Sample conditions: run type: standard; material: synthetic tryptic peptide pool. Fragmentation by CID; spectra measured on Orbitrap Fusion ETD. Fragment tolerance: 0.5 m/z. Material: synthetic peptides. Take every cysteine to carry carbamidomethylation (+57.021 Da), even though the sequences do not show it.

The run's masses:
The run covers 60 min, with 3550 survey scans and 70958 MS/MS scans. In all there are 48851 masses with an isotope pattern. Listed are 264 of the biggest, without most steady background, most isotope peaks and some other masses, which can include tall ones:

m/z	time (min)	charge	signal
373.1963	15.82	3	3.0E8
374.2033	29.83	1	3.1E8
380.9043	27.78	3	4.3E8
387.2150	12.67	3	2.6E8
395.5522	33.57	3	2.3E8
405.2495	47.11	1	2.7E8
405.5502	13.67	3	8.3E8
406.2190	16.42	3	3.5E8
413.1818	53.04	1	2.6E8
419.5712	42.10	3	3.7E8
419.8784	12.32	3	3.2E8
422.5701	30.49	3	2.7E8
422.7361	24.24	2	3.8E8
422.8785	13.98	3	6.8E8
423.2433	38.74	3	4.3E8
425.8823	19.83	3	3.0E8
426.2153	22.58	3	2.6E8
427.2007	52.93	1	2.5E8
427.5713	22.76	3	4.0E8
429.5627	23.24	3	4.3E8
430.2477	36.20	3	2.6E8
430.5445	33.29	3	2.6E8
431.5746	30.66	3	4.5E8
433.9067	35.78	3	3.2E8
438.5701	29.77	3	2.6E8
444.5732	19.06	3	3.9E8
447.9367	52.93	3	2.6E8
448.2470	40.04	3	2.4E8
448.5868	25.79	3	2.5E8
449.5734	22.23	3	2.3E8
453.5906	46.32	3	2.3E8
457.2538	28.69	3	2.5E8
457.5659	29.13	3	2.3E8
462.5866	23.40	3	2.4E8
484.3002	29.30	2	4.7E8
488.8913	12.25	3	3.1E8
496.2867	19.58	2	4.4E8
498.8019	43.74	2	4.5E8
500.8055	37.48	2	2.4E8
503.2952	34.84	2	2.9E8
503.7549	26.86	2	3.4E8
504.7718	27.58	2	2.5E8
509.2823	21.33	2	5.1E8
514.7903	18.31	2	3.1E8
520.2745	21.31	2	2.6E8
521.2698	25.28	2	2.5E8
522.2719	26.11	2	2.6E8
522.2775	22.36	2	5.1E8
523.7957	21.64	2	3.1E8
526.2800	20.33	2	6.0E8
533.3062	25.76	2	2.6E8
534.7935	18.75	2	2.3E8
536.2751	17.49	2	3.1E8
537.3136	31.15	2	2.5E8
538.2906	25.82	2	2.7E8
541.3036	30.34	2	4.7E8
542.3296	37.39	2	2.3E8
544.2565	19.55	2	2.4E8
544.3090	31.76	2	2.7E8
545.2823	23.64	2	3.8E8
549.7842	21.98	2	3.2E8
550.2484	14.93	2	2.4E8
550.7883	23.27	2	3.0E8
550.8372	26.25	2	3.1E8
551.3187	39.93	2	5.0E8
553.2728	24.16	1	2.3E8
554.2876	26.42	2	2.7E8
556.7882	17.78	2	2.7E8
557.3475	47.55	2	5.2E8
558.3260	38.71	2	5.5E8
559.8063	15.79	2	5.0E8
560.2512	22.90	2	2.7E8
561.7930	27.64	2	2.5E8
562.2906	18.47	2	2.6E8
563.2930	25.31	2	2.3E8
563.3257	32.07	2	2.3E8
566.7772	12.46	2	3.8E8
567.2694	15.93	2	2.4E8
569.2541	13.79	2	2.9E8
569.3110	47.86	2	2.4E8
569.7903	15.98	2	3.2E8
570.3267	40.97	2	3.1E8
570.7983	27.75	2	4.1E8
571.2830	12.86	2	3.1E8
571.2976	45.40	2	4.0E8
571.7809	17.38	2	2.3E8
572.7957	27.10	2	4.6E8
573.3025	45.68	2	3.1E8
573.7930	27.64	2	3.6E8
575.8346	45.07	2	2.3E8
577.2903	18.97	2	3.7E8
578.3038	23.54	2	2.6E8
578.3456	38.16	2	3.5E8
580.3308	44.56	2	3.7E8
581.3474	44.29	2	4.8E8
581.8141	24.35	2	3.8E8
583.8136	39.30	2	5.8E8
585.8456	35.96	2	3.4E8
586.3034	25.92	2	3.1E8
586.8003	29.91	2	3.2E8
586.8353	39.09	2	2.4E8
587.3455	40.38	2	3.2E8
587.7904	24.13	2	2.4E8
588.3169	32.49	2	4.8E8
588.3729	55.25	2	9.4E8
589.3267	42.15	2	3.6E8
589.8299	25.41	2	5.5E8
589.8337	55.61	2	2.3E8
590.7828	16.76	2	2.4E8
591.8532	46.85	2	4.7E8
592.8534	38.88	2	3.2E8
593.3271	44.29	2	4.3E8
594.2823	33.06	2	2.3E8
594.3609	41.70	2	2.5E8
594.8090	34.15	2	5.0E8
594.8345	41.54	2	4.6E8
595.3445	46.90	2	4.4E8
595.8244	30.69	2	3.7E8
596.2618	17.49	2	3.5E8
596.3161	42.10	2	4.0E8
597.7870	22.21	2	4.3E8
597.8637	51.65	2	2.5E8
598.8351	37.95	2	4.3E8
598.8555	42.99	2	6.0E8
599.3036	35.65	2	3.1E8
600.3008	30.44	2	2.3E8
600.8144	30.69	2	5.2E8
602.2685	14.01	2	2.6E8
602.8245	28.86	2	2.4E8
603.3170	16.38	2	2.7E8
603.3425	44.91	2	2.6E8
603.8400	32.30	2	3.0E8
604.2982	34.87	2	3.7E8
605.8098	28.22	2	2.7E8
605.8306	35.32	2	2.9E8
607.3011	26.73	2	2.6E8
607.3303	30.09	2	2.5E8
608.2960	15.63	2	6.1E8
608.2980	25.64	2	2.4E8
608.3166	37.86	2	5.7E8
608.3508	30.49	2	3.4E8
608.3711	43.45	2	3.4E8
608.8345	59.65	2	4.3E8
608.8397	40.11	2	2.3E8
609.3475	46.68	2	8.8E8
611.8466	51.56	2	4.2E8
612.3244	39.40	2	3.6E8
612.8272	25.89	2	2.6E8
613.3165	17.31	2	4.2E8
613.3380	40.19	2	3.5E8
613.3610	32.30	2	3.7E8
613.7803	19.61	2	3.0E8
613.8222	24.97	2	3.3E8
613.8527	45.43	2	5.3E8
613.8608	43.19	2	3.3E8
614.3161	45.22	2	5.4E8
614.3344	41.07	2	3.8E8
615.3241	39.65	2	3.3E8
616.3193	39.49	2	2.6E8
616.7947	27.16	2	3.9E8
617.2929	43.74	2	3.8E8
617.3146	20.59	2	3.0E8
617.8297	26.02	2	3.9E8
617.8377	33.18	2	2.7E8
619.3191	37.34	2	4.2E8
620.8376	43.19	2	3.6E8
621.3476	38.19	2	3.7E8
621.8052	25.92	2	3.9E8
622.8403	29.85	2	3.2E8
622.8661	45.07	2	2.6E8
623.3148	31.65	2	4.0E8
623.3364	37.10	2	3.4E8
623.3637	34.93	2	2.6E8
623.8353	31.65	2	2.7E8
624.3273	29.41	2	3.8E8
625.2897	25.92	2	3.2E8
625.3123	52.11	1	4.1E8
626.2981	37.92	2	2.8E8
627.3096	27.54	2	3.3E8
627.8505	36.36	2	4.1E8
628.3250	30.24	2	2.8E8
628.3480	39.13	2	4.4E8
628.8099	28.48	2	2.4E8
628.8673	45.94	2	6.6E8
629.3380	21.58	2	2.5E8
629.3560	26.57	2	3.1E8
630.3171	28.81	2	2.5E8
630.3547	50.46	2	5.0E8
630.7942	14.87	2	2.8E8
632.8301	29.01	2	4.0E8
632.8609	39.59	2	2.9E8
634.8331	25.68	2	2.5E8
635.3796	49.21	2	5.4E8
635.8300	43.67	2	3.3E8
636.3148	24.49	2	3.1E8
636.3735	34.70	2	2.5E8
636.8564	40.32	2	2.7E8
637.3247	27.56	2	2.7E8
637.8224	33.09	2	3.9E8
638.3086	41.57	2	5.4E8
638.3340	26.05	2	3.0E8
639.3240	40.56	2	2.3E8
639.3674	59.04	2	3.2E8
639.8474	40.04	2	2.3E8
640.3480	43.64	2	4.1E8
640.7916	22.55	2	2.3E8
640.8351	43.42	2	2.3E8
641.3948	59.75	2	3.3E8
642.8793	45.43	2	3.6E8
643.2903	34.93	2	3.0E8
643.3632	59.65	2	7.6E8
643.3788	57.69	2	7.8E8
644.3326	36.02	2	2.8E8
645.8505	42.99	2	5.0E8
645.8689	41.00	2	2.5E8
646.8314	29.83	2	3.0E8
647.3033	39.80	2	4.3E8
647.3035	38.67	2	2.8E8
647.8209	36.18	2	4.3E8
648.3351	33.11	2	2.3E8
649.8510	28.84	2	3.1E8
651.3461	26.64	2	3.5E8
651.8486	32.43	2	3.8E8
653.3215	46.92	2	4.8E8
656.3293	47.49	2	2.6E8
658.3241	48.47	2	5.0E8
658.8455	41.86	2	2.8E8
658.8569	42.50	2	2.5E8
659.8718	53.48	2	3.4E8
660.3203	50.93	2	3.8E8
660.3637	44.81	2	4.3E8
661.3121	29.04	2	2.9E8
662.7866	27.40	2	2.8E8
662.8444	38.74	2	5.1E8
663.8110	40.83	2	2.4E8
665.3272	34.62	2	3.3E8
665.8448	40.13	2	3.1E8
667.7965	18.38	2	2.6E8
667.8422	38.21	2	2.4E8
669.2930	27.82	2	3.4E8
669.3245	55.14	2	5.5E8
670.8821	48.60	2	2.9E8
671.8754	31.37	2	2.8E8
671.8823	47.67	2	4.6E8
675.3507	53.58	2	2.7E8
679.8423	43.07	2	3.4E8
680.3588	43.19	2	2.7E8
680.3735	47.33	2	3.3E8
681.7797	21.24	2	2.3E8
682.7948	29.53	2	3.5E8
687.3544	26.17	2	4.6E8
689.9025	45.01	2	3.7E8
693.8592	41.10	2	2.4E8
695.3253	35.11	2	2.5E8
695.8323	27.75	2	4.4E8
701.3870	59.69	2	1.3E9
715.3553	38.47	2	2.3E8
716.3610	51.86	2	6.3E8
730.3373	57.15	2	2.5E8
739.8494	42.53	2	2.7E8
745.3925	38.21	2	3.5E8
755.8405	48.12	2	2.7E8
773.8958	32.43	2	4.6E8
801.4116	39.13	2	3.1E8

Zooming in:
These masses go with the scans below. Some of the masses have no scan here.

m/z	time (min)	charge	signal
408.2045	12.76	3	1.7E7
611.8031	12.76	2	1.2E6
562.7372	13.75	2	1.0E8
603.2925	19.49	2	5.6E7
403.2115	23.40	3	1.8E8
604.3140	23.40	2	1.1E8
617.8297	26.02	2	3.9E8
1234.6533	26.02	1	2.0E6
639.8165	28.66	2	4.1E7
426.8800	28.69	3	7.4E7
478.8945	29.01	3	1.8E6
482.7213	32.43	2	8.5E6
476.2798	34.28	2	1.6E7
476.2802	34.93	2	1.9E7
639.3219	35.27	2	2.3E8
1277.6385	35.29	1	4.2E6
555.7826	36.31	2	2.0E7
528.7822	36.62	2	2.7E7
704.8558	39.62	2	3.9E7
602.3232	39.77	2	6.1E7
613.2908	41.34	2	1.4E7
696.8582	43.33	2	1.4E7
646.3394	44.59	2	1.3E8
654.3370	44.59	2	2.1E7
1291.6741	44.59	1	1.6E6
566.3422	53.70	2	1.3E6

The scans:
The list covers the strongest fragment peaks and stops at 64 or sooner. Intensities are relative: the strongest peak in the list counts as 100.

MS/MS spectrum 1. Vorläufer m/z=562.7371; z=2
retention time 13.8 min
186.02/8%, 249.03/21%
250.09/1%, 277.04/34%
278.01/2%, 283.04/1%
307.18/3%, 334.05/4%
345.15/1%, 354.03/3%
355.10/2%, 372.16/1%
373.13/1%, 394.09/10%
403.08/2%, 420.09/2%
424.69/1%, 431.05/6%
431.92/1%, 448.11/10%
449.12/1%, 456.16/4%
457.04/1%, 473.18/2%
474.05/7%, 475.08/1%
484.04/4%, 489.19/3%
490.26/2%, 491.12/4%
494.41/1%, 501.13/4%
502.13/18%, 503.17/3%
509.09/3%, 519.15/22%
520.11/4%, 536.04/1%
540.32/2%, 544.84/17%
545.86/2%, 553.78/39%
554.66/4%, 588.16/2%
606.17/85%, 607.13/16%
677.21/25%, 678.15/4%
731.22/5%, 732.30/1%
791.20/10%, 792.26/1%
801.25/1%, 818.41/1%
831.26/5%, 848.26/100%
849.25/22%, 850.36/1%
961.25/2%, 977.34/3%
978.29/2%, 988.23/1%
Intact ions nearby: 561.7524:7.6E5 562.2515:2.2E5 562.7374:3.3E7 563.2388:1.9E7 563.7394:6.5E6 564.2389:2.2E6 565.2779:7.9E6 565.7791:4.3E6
Proposed peptides: {"FEGNAPDSCK": 0.99}
Assignments: 307.18 is y2, 394.09 is y3, 509.09 is y4, 606.17 is y5, 677.21 is y6, 791.20 is y7, 848.26 is y8, 977.34 is y9, 489.19 is y9^2, 277.04 is b2, 334.05 is b3, 448.11 is b4, 519.15 is b5, 731.22 is b7, 831.26 is y8-NH3, 431.05 is b4-NH3, 501.13 is b5-H2O, 502.13 is b5-NH3, 249.03 is a2, 553.78 is p-H2O^2, 431.92 is b4-NH3 isotope, 449.12 is b4 isotope, 503.17 is b5-NH3 isotope, 520.11 is b5 isotope, 607.13 is y5 isotope, 678.15 is y6 isotope, 732.30 is b7 isotope, 792.26 is y7 isotope, 849.25 is y8 isotope

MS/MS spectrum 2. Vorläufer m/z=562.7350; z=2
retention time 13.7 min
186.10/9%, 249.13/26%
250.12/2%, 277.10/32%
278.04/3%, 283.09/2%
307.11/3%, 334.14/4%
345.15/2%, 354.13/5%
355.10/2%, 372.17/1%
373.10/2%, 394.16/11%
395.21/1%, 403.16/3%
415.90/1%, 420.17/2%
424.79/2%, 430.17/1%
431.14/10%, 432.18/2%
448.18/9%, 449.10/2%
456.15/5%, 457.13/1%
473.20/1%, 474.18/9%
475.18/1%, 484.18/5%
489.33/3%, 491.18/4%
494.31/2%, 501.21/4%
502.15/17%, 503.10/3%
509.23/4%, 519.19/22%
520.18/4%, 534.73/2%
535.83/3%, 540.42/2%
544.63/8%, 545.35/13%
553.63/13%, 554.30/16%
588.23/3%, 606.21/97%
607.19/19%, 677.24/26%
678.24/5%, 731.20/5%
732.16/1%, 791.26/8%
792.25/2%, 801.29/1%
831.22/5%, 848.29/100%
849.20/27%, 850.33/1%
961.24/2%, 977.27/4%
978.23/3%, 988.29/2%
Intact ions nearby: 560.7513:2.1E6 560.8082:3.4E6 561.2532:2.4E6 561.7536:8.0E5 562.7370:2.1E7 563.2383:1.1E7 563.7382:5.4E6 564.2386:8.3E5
Same precursor as scan 1 and at about the same time. The peaks in common include scan 1's y3, y4, y5, y6, y7, y8, y9 and y9^2.
Proposed peptides: {"FEGNAPDSCK": 0.99}
Assignments: 307.11 is y2, 394.16 is y3, 509.23 is y4, 606.21 is y5, 677.24 is y6, 791.26 is y7, 848.29 is y8, 424.79 is y8^2, 977.27 is y9, 489.33 is y9^2, 277.10 is b2, 334.14 is b3, 448.18 is b4, 519.19 is b5, 731.20 is b7, 831.22 is y8-NH3, 431.14 is b4-NH3, 501.21 is b5-H2O, 502.15 is b5-NH3, 249.13 is a2, 553.63 is p-H2O^2, 395.21 is y3 isotope, 432.18 is b4-NH3 isotope, 449.10 is b4 isotope, 503.10 is b5-NH3 isotope, 520.18 is b5 isotope, 607.19 is y5 isotope, 678.24 is y6 isotope, 732.16 is b7 isotope, 792.25 is y7 isotope, 849.20 is y8 isotope

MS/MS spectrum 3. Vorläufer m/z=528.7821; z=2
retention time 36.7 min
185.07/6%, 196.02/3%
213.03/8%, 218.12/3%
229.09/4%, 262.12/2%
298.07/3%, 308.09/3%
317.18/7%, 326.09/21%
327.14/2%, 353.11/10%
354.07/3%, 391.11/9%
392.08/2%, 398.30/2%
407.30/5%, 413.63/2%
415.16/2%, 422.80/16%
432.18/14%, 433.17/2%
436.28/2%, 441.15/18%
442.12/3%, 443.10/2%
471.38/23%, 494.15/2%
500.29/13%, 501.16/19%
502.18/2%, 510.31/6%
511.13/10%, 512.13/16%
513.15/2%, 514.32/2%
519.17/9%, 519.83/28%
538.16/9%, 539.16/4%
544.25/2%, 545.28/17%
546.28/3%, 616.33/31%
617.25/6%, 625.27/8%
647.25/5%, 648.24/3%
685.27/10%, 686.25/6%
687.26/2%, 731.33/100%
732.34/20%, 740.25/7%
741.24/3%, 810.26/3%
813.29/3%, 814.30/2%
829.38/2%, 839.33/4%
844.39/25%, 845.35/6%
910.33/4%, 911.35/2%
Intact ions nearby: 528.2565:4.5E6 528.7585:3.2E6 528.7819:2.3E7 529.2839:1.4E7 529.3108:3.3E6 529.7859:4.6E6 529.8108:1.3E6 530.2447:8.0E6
Proposed peptides: {"DPIDALDVAK": 0.99}
Assignments: 218.12 is y2, 317.18 is y3, 432.18 is y4, 545.28 is y5, 616.33 is y6, 731.33 is y7, 844.39 is y8, 422.80 is y8^2, 471.38 is y9^2, 213.03 is b2, 326.09 is b3, 441.15 is b4, 512.13 is b5, 625.27 is b6, 740.25 is b7, 839.33 is b8, 910.33 is b9, 308.09 is b3-H2O, 494.15 is b5-H2O, 185.07 is a2, 298.07 is a3, 519.83 is p-H2O^2, 433.17 is y4 isotope, 442.12 is b4 isotope, 513.15 is b5 isotope, 546.28 is y5 isotope, 617.25 is y6 isotope, 732.34 is y7 isotope, 741.24 is b7 isotope, 845.35 is y8 isotope, 911.35 is b9 isotope

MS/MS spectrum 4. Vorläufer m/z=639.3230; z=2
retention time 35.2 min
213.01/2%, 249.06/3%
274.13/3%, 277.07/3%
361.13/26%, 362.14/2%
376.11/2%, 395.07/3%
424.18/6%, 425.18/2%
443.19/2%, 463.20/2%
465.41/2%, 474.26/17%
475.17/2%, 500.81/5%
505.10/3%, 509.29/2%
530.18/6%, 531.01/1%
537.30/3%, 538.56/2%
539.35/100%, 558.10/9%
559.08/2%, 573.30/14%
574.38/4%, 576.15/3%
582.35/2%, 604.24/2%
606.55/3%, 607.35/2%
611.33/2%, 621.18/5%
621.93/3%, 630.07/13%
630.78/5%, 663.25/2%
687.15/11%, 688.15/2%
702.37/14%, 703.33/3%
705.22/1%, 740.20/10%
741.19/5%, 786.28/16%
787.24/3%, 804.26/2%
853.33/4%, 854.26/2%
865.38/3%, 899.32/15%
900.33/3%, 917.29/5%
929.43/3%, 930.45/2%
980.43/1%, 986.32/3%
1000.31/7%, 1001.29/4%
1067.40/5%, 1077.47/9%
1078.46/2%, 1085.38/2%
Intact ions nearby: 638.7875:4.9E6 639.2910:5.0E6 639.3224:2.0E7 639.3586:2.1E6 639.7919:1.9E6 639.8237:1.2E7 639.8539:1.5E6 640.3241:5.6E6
Proposed peptides: {"EAPDYEVLSVR": 0.99}
Assignments: 274.13 is y2, 361.13 is y3, 474.26 is y4, 573.30 is y5, 702.37 is y6, 865.38 is y7, 1077.47 is y9, 539.35 is y9^2, 576.15 is b5, 705.22 is b6, 804.26 is b7, 917.29 is b8, 395.07 is b4-H2O, 558.10 is b5-H2O, 687.15 is b6-H2O, 786.28 is b7-H2O, 899.32 is b8-H2O, 986.32 is b9-H2O, 630.07 is p-H2O^2, 362.14 is y3 isotope, 475.17 is y4 isotope, 559.08 is b5-H2O isotope, 574.38 is y5 isotope, 688.15 is b6-H2O isotope, 703.33 is y6 isotope, 787.24 is b7-H2O isotope, 900.33 is b8-H2O isotope, 1078.46 is y9 isotope

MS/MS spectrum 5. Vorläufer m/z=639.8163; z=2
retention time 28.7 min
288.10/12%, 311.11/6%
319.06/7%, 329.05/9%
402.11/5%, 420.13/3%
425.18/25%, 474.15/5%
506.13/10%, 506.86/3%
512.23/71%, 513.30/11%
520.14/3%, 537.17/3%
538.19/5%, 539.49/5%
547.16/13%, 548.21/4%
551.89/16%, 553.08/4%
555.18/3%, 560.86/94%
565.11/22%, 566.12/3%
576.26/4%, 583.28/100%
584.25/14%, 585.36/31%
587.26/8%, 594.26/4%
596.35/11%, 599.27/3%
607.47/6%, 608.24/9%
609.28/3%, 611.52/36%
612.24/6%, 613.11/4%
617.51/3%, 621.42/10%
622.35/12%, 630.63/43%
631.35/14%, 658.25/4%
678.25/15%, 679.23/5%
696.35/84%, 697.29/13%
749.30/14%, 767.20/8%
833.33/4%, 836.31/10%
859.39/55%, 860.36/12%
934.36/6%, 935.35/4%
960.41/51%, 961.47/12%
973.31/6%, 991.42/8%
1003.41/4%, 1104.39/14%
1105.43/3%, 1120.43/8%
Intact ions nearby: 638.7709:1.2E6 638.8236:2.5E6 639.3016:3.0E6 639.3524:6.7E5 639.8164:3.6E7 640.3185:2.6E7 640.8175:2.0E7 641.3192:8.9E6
Proposed peptides: {"SACTYLASHLR": 0.99}
Assignments: 288.10 is y2, 425.18 is y3, 512.23 is y4, 583.28 is y5, 696.35 is y6, 859.39 is y7, 960.41 is y8, 1120.43 is y9, 560.86 is y9^2, 596.35 is y10^2, 319.06 is b3, 420.13 is b4, 767.20 is b7, 991.42 is b9, 1104.39 is b10, 551.89 is y9-H2O^2, 402.11 is b4-H2O, 565.11 is b5-H2O, 678.25 is b6-H2O, 749.30 is b7-H2O, 836.31 is b8-H2O, 973.31 is b9-H2O, 555.18 is a5, 630.63 is p-H2O^2, 513.30 is y4 isotope, 566.12 is b5-H2O isotope, 584.25 is y5 isotope, 679.23 is b6-H2O isotope, 697.29 is y6 isotope, 860.36 is y7 isotope, 961.47 is y8 isotope, 1105.43 is b10 isotope

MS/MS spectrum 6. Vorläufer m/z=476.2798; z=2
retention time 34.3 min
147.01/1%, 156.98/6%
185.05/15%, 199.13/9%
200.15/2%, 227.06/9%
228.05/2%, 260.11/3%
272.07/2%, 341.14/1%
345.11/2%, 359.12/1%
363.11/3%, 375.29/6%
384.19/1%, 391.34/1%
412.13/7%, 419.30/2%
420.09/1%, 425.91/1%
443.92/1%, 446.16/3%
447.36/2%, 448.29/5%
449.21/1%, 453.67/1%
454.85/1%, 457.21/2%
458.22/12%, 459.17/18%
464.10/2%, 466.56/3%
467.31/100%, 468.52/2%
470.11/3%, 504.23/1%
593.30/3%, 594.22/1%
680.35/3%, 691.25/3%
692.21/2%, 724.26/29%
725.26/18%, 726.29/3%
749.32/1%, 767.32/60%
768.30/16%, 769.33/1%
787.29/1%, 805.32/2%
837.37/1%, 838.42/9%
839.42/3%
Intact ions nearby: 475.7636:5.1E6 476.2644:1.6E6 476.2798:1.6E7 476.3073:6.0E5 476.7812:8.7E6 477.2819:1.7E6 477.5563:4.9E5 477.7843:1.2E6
Proposed peptides: {"IASSFSLVK": 0.99}
Assignments: 446.16 is y4, 680.35 is y6, 767.32 is y7, 838.42 is y8, 185.05 is b2, 375.29 is y7-H2O^2, 156.98 is a2, 467.31 is p-H2O^2, 768.30 is y7 isotope, 839.42 is y8 isotope

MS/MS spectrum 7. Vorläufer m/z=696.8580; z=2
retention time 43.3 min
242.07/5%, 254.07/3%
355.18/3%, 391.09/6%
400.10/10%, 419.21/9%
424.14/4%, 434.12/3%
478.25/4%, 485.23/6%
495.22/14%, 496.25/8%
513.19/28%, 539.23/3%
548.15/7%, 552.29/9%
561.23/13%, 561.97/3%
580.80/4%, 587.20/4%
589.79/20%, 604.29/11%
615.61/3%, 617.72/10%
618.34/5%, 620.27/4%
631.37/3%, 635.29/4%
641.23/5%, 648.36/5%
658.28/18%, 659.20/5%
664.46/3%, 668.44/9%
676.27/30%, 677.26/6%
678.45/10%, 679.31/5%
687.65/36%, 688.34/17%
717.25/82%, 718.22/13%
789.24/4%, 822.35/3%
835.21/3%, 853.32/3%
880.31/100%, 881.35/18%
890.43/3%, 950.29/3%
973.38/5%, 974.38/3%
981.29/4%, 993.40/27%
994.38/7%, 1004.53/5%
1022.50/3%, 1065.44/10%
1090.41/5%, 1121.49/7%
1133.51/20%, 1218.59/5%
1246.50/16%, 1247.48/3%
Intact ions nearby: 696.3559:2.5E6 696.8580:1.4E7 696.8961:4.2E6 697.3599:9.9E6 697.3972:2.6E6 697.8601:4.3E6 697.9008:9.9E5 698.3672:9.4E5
Proposed peptides: {"ASIQIYPWMQR": 0.99}
Assignments: 434.12 is y3, 620.27 is y4, 717.25 is y5, 880.31 is y6, 993.40 is y7, 1121.49 is y8, 561.23 is y8^2, 617.72 is y9^2, 400.10 is b4, 513.19 is b5, 676.27 is b6, 1090.41 is b9, 1218.59 is b10, 254.07 is b3-H2O, 495.22 is b5-H2O, 658.28 is b6-H2O, 485.23 is a5, 648.36 is a6, 687.65 is p-H2O^2, 677.26 is b6 isotope, 718.22 is y5 isotope, 881.35 is y6 isotope, 994.38 is y7 isotope

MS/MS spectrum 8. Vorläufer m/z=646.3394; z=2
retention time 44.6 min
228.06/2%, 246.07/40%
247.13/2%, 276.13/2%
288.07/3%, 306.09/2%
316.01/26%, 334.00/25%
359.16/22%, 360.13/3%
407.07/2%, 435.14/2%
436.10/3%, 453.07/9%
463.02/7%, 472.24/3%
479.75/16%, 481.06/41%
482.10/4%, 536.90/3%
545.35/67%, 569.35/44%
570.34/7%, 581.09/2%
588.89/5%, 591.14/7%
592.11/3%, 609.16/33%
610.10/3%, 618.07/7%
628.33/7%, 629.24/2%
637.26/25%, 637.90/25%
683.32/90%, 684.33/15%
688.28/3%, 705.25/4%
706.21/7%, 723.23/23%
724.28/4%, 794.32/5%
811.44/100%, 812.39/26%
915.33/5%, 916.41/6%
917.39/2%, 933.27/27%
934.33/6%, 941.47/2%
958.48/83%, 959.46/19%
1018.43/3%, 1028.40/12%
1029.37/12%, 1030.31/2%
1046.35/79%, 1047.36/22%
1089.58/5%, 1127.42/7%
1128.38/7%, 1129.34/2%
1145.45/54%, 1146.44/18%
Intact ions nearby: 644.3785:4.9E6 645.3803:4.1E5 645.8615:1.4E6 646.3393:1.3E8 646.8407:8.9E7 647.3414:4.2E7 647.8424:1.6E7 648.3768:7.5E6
Proposed peptides: {"DSMFQNPLIVK": 0.99}
Assignments: 246.07 is y2, 359.16 is y3, 472.24 is y4, 569.35 is y5, 683.32 is y6, 811.44 is y7, 958.48 is y8, 479.75 is y8^2, 1089.58 is y9, 545.35 is y9^2, 588.89 is y10^2, 334.00 is b3, 481.06 is b4, 609.16 is b5, 723.23 is b6, 933.27 is b8, 1046.35 is b9, 1145.45 is b10, 228.06 is y2-H2O, 794.32 is y7-NH3, 941.47 is y8-NH3, 316.01 is b3-H2O, 463.02 is b4-H2O, 591.14 is b5-H2O, 705.25 is b6-H2O, 706.21 is b6-NH3, 915.33 is b8-H2O, 916.41 is b8-NH3, 1028.40 is b9-H2O, 1029.37 is b9-NH3, 1127.42 is b10-H2O, 1128.38 is b10-NH3, 306.09 is a3, 453.07 is a4, 581.09 is a5, 1018.43 is a9, 637.26 is p-H2O^2, 360.13 is y3 isotope, 482.10 is b4 isotope, 570.34 is y5 isotope, 610.10 is b5 isotope, 684.33 is y6 isotope, 724.28 is b6 isotope, 812.39 is y7 isotope, 917.39 is b8-NH3 isotope, 934.33 is b8 isotope, 959.46 is y8 isotope, 1030.31 is b9-NH3 isotope, 1047.36 is b9 isotope, 1129.34 is b10-NH3 isotope, 1146.44 is b10 isotope

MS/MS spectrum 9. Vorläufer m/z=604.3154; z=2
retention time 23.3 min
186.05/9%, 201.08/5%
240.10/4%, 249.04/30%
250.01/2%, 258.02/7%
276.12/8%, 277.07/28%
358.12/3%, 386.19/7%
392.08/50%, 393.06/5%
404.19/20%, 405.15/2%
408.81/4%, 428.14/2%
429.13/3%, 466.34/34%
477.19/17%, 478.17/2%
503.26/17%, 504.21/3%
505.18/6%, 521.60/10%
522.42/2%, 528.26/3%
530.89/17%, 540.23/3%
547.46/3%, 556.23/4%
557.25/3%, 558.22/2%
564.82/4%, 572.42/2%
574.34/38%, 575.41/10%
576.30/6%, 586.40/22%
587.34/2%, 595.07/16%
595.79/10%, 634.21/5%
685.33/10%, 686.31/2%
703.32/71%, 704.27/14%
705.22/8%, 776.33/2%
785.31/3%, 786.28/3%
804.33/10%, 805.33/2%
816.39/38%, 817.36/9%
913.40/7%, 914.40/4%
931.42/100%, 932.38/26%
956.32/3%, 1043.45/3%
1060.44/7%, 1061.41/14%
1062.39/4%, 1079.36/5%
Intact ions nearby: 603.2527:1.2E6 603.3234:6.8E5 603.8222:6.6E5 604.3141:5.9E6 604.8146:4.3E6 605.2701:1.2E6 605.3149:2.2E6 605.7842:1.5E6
Proposed peptides: {"FEDIEAVKEK": 0.99}
Assignments: 276.12 is y2, 404.19 is y3, 503.26 is y4, 574.34 is y5, 703.32 is y6, 816.39 is y7, 408.81 is y7^2, 931.42 is y8, 466.34 is y8^2, 1060.44 is y9, 530.89 is y9^2, 277.07 is b2, 392.08 is b3, 505.18 is b4, 634.21 is b5, 804.33 is b7, 1061.41 is b9, 258.02 is y2-H2O, 386.19 is y3-H2O, 556.23 is y5-H2O, 685.33 is y6-H2O, 913.40 is y8-H2O, 786.28 is b7-H2O, 249.04 is a2, 477.19 is a4, 776.33 is a7, 595.07 is p-H2O^2, 393.06 is b3 isotope, 405.15 is y3 isotope, 504.21 is y4 isotope, 575.41 is y5 isotope, 704.27 is y6 isotope, 805.33 is b7 isotope, 817.36 is y7 isotope, 1062.39 is b9 isotope

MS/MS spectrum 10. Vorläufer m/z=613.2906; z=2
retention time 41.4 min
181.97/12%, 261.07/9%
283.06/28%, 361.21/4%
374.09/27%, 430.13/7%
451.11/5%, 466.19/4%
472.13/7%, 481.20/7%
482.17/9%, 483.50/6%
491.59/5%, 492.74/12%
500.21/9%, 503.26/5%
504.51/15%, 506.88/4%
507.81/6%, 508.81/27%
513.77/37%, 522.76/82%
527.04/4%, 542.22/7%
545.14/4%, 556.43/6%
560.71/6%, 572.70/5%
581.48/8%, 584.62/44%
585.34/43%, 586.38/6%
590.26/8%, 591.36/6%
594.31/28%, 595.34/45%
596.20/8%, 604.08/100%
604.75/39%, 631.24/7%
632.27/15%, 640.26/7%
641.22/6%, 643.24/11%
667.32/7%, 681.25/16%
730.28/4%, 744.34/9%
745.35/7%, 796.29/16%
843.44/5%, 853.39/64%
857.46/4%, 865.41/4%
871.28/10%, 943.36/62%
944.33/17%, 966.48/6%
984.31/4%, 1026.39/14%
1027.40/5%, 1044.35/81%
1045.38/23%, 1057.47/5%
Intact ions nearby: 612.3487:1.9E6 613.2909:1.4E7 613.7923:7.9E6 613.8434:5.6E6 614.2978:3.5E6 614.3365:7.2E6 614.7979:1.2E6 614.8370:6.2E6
Proposed peptides: {"TEHLLSDFTY": 0.99}
Assignments: 181.97 is y1, 283.06 is y2, 430.13 is y3, 545.14 is y4, 632.27 is y5, 481.20 is b4, 594.31 is b5, 681.25 is b6, 796.29 is b7, 943.36 is b8, 1044.35 is b9, 522.76 is b9^2, 527.04 is y4-H2O, 1026.39 is b9-H2O, 604.08 is p-H2O^2, 944.33 is b8 isotope, 1027.40 is b9-H2O isotope, 1045.38 is b9 isotope

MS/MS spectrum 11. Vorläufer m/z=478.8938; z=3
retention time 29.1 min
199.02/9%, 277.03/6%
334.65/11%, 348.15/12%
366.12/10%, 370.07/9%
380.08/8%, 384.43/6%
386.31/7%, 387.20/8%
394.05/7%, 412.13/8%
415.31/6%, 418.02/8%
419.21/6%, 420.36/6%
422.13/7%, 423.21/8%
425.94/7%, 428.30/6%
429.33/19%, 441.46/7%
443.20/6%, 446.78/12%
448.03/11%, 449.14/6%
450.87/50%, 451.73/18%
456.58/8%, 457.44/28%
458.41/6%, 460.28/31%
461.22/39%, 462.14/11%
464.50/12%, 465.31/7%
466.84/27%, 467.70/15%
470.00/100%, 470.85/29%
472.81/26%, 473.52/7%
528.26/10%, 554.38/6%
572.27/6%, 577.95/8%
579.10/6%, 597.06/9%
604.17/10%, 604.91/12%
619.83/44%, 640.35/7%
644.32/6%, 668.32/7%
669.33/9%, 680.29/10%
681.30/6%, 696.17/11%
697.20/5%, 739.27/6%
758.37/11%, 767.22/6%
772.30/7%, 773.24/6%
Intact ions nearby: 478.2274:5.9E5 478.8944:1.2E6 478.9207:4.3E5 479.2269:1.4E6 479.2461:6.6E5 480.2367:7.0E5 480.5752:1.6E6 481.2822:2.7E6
Proposed peptides: no confident match

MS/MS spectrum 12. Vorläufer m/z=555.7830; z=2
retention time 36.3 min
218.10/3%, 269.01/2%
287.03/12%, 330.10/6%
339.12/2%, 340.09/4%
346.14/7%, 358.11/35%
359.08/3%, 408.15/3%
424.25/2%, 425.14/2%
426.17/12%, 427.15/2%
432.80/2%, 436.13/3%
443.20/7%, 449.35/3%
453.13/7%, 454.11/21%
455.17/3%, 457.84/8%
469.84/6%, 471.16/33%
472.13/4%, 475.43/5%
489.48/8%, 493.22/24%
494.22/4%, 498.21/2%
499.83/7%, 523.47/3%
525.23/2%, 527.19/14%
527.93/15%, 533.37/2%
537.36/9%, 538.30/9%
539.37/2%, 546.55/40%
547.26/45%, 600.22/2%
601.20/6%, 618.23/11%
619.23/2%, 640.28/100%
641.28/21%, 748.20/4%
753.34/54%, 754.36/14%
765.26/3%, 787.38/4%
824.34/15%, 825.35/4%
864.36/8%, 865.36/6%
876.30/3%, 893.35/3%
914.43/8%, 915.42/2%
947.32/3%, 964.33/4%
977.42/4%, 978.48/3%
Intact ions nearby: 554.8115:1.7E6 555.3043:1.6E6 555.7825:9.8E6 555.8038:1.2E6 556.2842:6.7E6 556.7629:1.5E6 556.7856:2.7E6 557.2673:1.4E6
Proposed peptides: {"DGNAIFFQAK": 0.99}
Assignments: 218.10 is y2, 346.14 is y3, 493.22 is y4, 640.28 is y5, 753.34 is y6, 824.34 is y7, 498.21 is y9^2, 287.03 is b3, 358.11 is b4, 471.16 is b5, 618.23 is b6, 765.26 is b7, 893.35 is b8, 964.33 is b9, 977.42 is y9-H2O, 269.01 is b3-H2O, 340.09 is b4-H2O, 453.13 is b5-H2O, 454.11 is b5-NH3, 600.22 is b6-H2O, 601.20 is b6-NH3, 748.20 is b7-NH3, 876.30 is b8-NH3, 947.32 is b9-NH3, 330.10 is a4, 443.20 is a5, 546.55 is p-H2O^2, 359.08 is b4 isotope, 455.17 is b5-NH3 isotope, 472.13 is b5 isotope, 494.22 is y4 isotope, 619.23 is b6 isotope, 641.28 is y5 isotope, 754.36 is y6 isotope, 825.35 is y7 isotope

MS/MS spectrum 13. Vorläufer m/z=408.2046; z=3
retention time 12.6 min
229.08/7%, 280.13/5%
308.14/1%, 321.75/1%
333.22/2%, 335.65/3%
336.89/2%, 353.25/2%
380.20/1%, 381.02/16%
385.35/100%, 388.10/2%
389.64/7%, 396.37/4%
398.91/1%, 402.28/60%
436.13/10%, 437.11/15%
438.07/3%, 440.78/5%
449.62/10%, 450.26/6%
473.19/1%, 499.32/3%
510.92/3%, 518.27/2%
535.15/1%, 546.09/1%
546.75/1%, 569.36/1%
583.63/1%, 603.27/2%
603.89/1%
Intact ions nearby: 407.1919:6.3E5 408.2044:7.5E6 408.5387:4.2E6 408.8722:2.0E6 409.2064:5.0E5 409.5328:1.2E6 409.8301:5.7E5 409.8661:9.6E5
Proposed peptides: {"QPVEPHM(+15.99)GVGR": 0.99}
Assignments: 385.35 is y7^2, 449.62 is y8^2, 499.32 is y9^2, 518.27 is y5-NH3, 440.78 is y8-H2O^2, 436.13 is b4-H2O, 437.11 is b4-NH3, 402.28 is p-H2O^3, 438.07 is b4-NH3 isotope

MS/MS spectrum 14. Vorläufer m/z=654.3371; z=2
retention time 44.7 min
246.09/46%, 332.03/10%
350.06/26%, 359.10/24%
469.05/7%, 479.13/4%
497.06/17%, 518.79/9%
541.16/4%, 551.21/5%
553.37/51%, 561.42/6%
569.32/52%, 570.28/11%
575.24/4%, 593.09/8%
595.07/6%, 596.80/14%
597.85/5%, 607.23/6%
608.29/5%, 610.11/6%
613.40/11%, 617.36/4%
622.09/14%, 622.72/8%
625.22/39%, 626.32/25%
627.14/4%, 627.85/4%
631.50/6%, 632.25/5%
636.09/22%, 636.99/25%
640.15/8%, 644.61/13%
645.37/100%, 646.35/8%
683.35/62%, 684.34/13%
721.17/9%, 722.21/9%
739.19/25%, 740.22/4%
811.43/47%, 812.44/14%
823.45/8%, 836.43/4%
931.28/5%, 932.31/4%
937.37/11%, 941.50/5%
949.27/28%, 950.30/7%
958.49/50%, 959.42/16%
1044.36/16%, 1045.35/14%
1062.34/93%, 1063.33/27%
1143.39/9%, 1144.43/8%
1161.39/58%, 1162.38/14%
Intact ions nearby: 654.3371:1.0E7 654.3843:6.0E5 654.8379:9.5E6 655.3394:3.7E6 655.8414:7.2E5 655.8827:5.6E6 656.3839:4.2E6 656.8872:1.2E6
Relative to scan 8, the neutral mass is about 16.00 Da heavier. Recurring here: scan 8's y2, y3, y5, y6, y7 and y8. Shifted by that mass: that scan's b3 to 350.06, b4 to 497.06, b5 to 625.22, b6 to 739.19, b8 to 949.27.
Proposed peptides: {"DSM(+15.99)FQNPLIVK": 0.99}
Assignments: 246.09 is y2, 359.10 is y3, 569.32 is y5, 683.35 is y6, 811.43 is y7, 958.49 is y8, 553.37 is y9^2, 596.80 is y10^2, 350.06 is b3, 497.06 is b4, 625.22 is b5, 739.19 is b6, 949.27 is b8, 1062.34 is b9, 1161.39 is b10, 941.50 is y8-NH3, 332.03 is b3-H2O, 479.13 is b4-H2O, 607.23 is b5-H2O, 721.17 is b6-H2O, 931.28 is b8-H2O, 1044.36 is b9-H2O, 1143.39 is b10-H2O, 469.05 is a4, 645.37 is p-H2O^2, 570.28 is y5 isotope, 684.34 is y6 isotope, 740.22 is b6 isotope, 812.44 is y7 isotope, 950.30 is b8 isotope, 959.42 is y8 isotope, 1063.33 is b9 isotope, 1162.38 is b10 isotope

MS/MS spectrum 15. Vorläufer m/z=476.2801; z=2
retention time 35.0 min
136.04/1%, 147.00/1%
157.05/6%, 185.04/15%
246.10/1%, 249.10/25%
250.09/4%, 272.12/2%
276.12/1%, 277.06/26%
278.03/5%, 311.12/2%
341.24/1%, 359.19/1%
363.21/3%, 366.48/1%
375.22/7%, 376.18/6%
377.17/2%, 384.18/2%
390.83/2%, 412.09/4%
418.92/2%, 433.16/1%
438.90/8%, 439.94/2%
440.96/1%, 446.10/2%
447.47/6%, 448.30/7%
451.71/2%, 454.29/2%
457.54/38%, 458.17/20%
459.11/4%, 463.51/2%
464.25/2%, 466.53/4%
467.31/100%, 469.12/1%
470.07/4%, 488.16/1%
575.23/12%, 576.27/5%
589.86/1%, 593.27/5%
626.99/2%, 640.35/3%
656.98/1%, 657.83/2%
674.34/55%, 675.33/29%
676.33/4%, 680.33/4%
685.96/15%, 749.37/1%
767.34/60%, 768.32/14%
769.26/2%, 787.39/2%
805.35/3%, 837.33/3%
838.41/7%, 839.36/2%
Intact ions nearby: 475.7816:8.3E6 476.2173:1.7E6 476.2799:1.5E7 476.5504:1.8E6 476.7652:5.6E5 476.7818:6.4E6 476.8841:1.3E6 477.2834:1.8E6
The same precursor as scan 6. Recurring here: scan 6's b2, y6, y7 and y8.
Proposed peptides: {"IASSFSLVK": 0.99}
Assignments: 680.33 is y6, 767.34 is y7, 384.18 is y7^2, 838.41 is y8, 185.04 is b2, 805.35 is b8, 575.23 is b6-H2O, 787.39 is b8-H2O, 157.05 is a2, 467.31 is p-H2O^2, 768.32 is y7 isotope, 839.36 is y8 isotope

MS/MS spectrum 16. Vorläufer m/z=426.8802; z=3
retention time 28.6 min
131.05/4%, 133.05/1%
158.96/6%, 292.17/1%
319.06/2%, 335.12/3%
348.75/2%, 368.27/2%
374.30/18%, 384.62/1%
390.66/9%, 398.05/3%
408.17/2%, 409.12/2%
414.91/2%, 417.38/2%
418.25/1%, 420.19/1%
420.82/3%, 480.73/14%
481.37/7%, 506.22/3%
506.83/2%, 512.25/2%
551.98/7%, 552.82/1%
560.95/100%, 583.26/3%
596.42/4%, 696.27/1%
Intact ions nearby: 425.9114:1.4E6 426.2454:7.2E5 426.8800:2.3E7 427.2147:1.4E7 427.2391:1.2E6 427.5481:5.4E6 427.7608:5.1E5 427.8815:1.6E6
Proposed peptides: {"SACTYLASHLR": 0.99}
Assignments: 480.73 is y8^2, 560.95 is y9^2, 374.30 is y9^3, 596.42 is y10^2, 398.05 is y10^3, 158.96 is b2, 131.05 is a2, 420.82 is p-H2O^3

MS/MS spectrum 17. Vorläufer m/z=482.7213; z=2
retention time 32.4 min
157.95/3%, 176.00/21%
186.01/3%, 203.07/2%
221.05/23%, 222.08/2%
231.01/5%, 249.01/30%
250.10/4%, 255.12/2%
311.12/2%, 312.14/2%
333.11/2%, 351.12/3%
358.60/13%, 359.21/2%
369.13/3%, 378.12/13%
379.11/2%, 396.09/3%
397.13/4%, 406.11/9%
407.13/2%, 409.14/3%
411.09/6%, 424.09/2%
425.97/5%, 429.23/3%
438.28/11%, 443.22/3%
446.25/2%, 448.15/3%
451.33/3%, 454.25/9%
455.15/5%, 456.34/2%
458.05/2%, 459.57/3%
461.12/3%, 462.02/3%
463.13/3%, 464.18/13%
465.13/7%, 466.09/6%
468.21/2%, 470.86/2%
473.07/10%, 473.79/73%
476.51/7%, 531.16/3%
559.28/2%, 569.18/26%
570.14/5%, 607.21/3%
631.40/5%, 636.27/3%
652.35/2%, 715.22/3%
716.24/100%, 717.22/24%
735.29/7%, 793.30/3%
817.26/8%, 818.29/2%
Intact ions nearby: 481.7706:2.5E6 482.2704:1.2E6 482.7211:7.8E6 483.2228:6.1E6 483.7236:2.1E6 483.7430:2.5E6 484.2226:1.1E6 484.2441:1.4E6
Proposed peptides: {"FTFYRCA": 0.99}
Assignments: 406.11 is y3, 569.18 is y4, 716.24 is y5, 358.60 is y5^2, 817.26 is y6, 249.01 is b2, 396.09 is b3, 559.28 is b4, 715.22 is b5, 438.28 is b6^2, 231.01 is b2-H2O, 378.12 is b3-H2O, 221.05 is a2, 531.16 is a4, 473.79 is p-H2O^2, 407.13 is y3 isotope, 570.14 is y4 isotope, 717.22 is y5 isotope, 818.29 is y6 isotope

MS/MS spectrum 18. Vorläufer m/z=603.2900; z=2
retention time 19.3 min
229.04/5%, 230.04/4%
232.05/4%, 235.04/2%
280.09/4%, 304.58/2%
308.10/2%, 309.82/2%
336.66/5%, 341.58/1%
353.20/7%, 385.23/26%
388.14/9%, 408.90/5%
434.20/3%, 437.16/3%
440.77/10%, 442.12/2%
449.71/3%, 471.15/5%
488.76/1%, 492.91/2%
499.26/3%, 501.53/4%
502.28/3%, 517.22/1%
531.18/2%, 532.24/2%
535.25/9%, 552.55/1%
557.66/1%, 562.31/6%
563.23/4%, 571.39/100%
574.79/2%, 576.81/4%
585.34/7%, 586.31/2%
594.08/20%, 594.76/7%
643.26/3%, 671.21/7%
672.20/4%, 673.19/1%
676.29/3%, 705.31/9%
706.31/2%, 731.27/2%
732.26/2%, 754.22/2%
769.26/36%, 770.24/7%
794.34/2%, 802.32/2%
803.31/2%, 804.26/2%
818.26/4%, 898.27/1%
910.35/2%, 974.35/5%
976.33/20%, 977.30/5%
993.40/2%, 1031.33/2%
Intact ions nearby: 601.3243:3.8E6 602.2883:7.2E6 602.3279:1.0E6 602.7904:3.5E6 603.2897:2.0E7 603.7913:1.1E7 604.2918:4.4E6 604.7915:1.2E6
Against scan 13, the neutral mass is about 17.03 Da lighter. The peaks in common include scan 13's y7^2, y8^2 and y9^2.
Proposed peptides: {"(-17.03)-QPVEPHM(+15.99)GVGR": 0.99}
Assignments: 232.05 is y2, 388.14 is y4, 535.25 is y5, 769.26 is y7, 385.23 is y7^2, 449.71 is y8^2, 499.26 is y9^2, 437.16 is b4, 671.21 is b6, 818.26 is b7, 974.35 is b9, 1031.33 is b10, 440.77 is y8-H2O^2, 280.09 is a3, 643.26 is a6, 594.08 is p-H2O^2, 770.24 is y7 isotope

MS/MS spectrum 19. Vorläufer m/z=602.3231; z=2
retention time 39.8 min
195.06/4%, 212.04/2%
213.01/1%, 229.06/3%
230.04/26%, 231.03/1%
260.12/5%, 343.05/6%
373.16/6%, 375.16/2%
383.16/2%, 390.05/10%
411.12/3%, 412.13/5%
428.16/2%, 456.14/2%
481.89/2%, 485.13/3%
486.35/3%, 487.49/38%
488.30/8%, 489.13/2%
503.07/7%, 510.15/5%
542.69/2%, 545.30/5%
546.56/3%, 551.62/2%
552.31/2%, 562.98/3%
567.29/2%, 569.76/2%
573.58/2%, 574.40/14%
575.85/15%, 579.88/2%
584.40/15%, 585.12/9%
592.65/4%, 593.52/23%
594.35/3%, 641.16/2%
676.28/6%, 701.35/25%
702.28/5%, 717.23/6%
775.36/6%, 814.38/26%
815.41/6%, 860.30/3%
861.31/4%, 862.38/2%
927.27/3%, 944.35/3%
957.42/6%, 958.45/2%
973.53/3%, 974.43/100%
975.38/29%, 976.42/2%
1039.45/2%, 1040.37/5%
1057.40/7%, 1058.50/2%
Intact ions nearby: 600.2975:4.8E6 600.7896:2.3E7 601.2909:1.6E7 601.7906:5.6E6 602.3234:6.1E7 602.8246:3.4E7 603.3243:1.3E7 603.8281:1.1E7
Proposed peptides: {"TQCLVDNLLK": 0.99}
Assignments: 260.12 is y2, 373.16 is y3, 701.35 is y6, 814.38 is y7, 974.43 is y8, 487.49 is y8^2, 230.04 is b2, 390.05 is b3, 503.07 is b4, 717.23 is b6, 944.35 is b8, 1057.40 is b9, 957.42 is y8-NH3, 212.04 is b2-H2O, 485.13 is b4-H2O, 585.12 is b5-NH3, 927.27 is b8-NH3, 1039.45 is b9-H2O, 1040.37 is b9-NH3, 593.52 is p-H2O^2, 702.28 is y6 isotope, 815.41 is y7 isotope, 958.45 is y8-NH3 isotope, 975.38 is y8 isotope, 1058.50 is b9 isotope

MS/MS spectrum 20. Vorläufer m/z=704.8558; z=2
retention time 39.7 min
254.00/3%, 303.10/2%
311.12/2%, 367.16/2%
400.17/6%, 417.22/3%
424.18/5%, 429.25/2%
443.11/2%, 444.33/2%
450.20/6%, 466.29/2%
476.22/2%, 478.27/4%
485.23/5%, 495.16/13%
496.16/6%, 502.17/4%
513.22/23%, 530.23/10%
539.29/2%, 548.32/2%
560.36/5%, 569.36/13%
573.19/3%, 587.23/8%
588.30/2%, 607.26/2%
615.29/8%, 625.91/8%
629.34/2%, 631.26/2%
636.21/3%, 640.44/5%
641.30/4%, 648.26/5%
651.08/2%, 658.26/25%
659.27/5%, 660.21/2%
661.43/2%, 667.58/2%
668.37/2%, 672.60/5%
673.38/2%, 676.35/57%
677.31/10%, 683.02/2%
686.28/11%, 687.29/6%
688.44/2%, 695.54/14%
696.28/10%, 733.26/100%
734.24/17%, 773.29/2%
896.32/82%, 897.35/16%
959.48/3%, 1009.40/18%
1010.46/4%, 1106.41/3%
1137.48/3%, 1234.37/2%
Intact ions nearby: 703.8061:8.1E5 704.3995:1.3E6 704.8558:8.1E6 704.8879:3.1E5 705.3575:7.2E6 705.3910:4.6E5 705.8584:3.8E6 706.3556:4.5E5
Relative to scan 7, this peptide measures about 16.00 Da heavier. The peaks in common include that scan's b4, b5 and b6. Shifted by that mass: that scan's b9 to 1106.41, y3 to 450.20, y4 to 636.21, y5 to 733.26, y6 to 896.32.
Proposed peptides: {"ASIQIYPWM(+15.99)QR": 0.99}
Assignments: 303.10 is y2, 450.20 is y3, 636.21 is y4, 733.26 is y5, 896.32 is y6, 1009.40 is y7, 1137.48 is y8, 569.36 is y8^2, 625.91 is y9^2, 400.17 is b4, 513.22 is b5, 676.35 is b6, 773.29 is b7, 959.48 is b8, 1106.41 is b9, 254.00 is b3-H2O, 495.16 is b5-H2O, 658.26 is b6-H2O, 485.23 is a5, 648.26 is a6, 695.54 is p-H2O^2, 677.31 is b6 isotope, 734.24 is y5 isotope, 897.35 is y6 isotope, 1010.46 is y7 isotope

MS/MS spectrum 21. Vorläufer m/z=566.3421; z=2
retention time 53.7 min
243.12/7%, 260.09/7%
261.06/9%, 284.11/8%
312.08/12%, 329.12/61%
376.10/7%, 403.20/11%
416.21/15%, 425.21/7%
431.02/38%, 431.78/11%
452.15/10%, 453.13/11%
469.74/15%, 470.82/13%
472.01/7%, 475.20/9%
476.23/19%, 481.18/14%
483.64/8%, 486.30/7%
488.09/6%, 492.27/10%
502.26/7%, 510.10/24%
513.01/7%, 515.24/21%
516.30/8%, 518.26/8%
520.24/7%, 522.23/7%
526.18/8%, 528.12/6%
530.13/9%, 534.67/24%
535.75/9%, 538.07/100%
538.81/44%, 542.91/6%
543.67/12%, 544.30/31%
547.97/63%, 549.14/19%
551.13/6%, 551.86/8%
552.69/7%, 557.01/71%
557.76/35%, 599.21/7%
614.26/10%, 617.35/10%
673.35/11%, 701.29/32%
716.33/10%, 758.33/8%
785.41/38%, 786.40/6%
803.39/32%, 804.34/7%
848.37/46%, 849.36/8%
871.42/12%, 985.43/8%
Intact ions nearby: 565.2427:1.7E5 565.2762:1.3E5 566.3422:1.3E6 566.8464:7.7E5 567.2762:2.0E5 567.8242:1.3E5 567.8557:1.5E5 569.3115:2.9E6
Proposed peptides: {"KMIGSRTPLK via the M+1 peak": 0.80, "ITNFVSLPLK": 0.05}
More than one sequence is compatible with the scan.
Assignments for the first candidate: 614.26 is y5, 701.29 is y6, 758.33 is y7, 673.35 is b6, 985.43 is y9-NH3, 871.42 is y8 or b8, 557.01 is p-H2O^2

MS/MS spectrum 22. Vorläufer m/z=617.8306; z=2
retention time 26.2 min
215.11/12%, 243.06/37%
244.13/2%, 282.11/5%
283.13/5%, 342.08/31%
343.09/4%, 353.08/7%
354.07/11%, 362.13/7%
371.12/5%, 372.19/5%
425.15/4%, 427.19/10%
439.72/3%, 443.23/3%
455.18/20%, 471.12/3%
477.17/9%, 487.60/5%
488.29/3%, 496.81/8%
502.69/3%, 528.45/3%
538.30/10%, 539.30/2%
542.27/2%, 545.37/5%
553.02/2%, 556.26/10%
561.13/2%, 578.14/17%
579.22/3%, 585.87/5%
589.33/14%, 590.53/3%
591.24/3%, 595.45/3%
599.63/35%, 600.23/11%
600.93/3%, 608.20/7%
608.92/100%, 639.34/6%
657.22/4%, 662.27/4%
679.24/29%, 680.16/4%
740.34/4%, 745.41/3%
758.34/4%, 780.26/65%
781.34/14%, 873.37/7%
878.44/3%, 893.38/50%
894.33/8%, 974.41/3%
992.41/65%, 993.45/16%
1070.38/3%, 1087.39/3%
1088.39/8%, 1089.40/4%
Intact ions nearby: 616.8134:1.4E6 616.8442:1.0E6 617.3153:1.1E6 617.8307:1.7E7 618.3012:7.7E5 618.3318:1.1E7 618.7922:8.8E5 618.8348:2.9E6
Proposed peptides: {"IEVLTTTDSQK": 0.99}
Assignments: 362.13 is y3, 477.17 is y4, 578.14 is y5, 679.24 is y6, 780.26 is y7, 893.38 is y8, 992.41 is y9, 496.81 is y9^2, 243.06 is b2, 342.08 is b3, 455.18 is b4, 556.26 is b5, 657.22 is b6, 758.34 is b7, 873.37 is b8, 1088.39 is b10, 662.27 is y6-NH3, 974.41 is y9-H2O, 538.30 is b5-H2O, 639.34 is b6-H2O, 740.34 is b7-H2O, 1070.38 is b10-H2O, 215.11 is a2, 427.19 is a4, 608.92 is p-H2O^2, 539.30 is b5-H2O isotope, 579.22 is y5 isotope, 680.16 is y6 isotope, 781.34 is y7 isotope, 894.33 is y8 isotope, 993.45 is y9 isotope, 1089.40 is b10 isotope

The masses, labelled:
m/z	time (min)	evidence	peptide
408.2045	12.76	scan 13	QPVEPHM(+15.99)GVGR
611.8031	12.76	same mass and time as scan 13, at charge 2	QPVEPHM(+15.99)GVGR
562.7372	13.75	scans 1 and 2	FEGNAPDSCK
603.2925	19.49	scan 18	(-17.03)-QPVEPHM(+15.99)GVGR
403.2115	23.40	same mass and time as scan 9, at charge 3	FEDIEAVKEK
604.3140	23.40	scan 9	FEDIEAVKEK
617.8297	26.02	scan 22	IEVLTTTDSQK
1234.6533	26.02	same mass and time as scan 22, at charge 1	IEVLTTTDSQK
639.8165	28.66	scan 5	SACTYLASHLR
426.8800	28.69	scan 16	SACTYLASHLR
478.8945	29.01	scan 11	unknown
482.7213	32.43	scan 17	FTFYRCA
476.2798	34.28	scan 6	IASSFSLVK
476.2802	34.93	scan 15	IASSFSLVK
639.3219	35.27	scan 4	EAPDYEVLSVR
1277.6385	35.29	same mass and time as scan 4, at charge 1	EAPDYEVLSVR
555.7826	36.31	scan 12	DGNAIFFQAK
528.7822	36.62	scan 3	DPIDALDVAK
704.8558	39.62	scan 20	ASIQIYPWM(+15.99)QR
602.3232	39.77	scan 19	TQCLVDNLLK
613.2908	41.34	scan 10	TEHLLSDFTY
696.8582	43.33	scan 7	ASIQIYPWMQR
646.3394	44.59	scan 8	DSMFQNPLIVK
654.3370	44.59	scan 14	DSM(+15.99)FQNPLIVK
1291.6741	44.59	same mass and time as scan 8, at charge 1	DSMFQNPLIVK
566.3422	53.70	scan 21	KMIGSRTPLK via the M+1 peak (uncertain)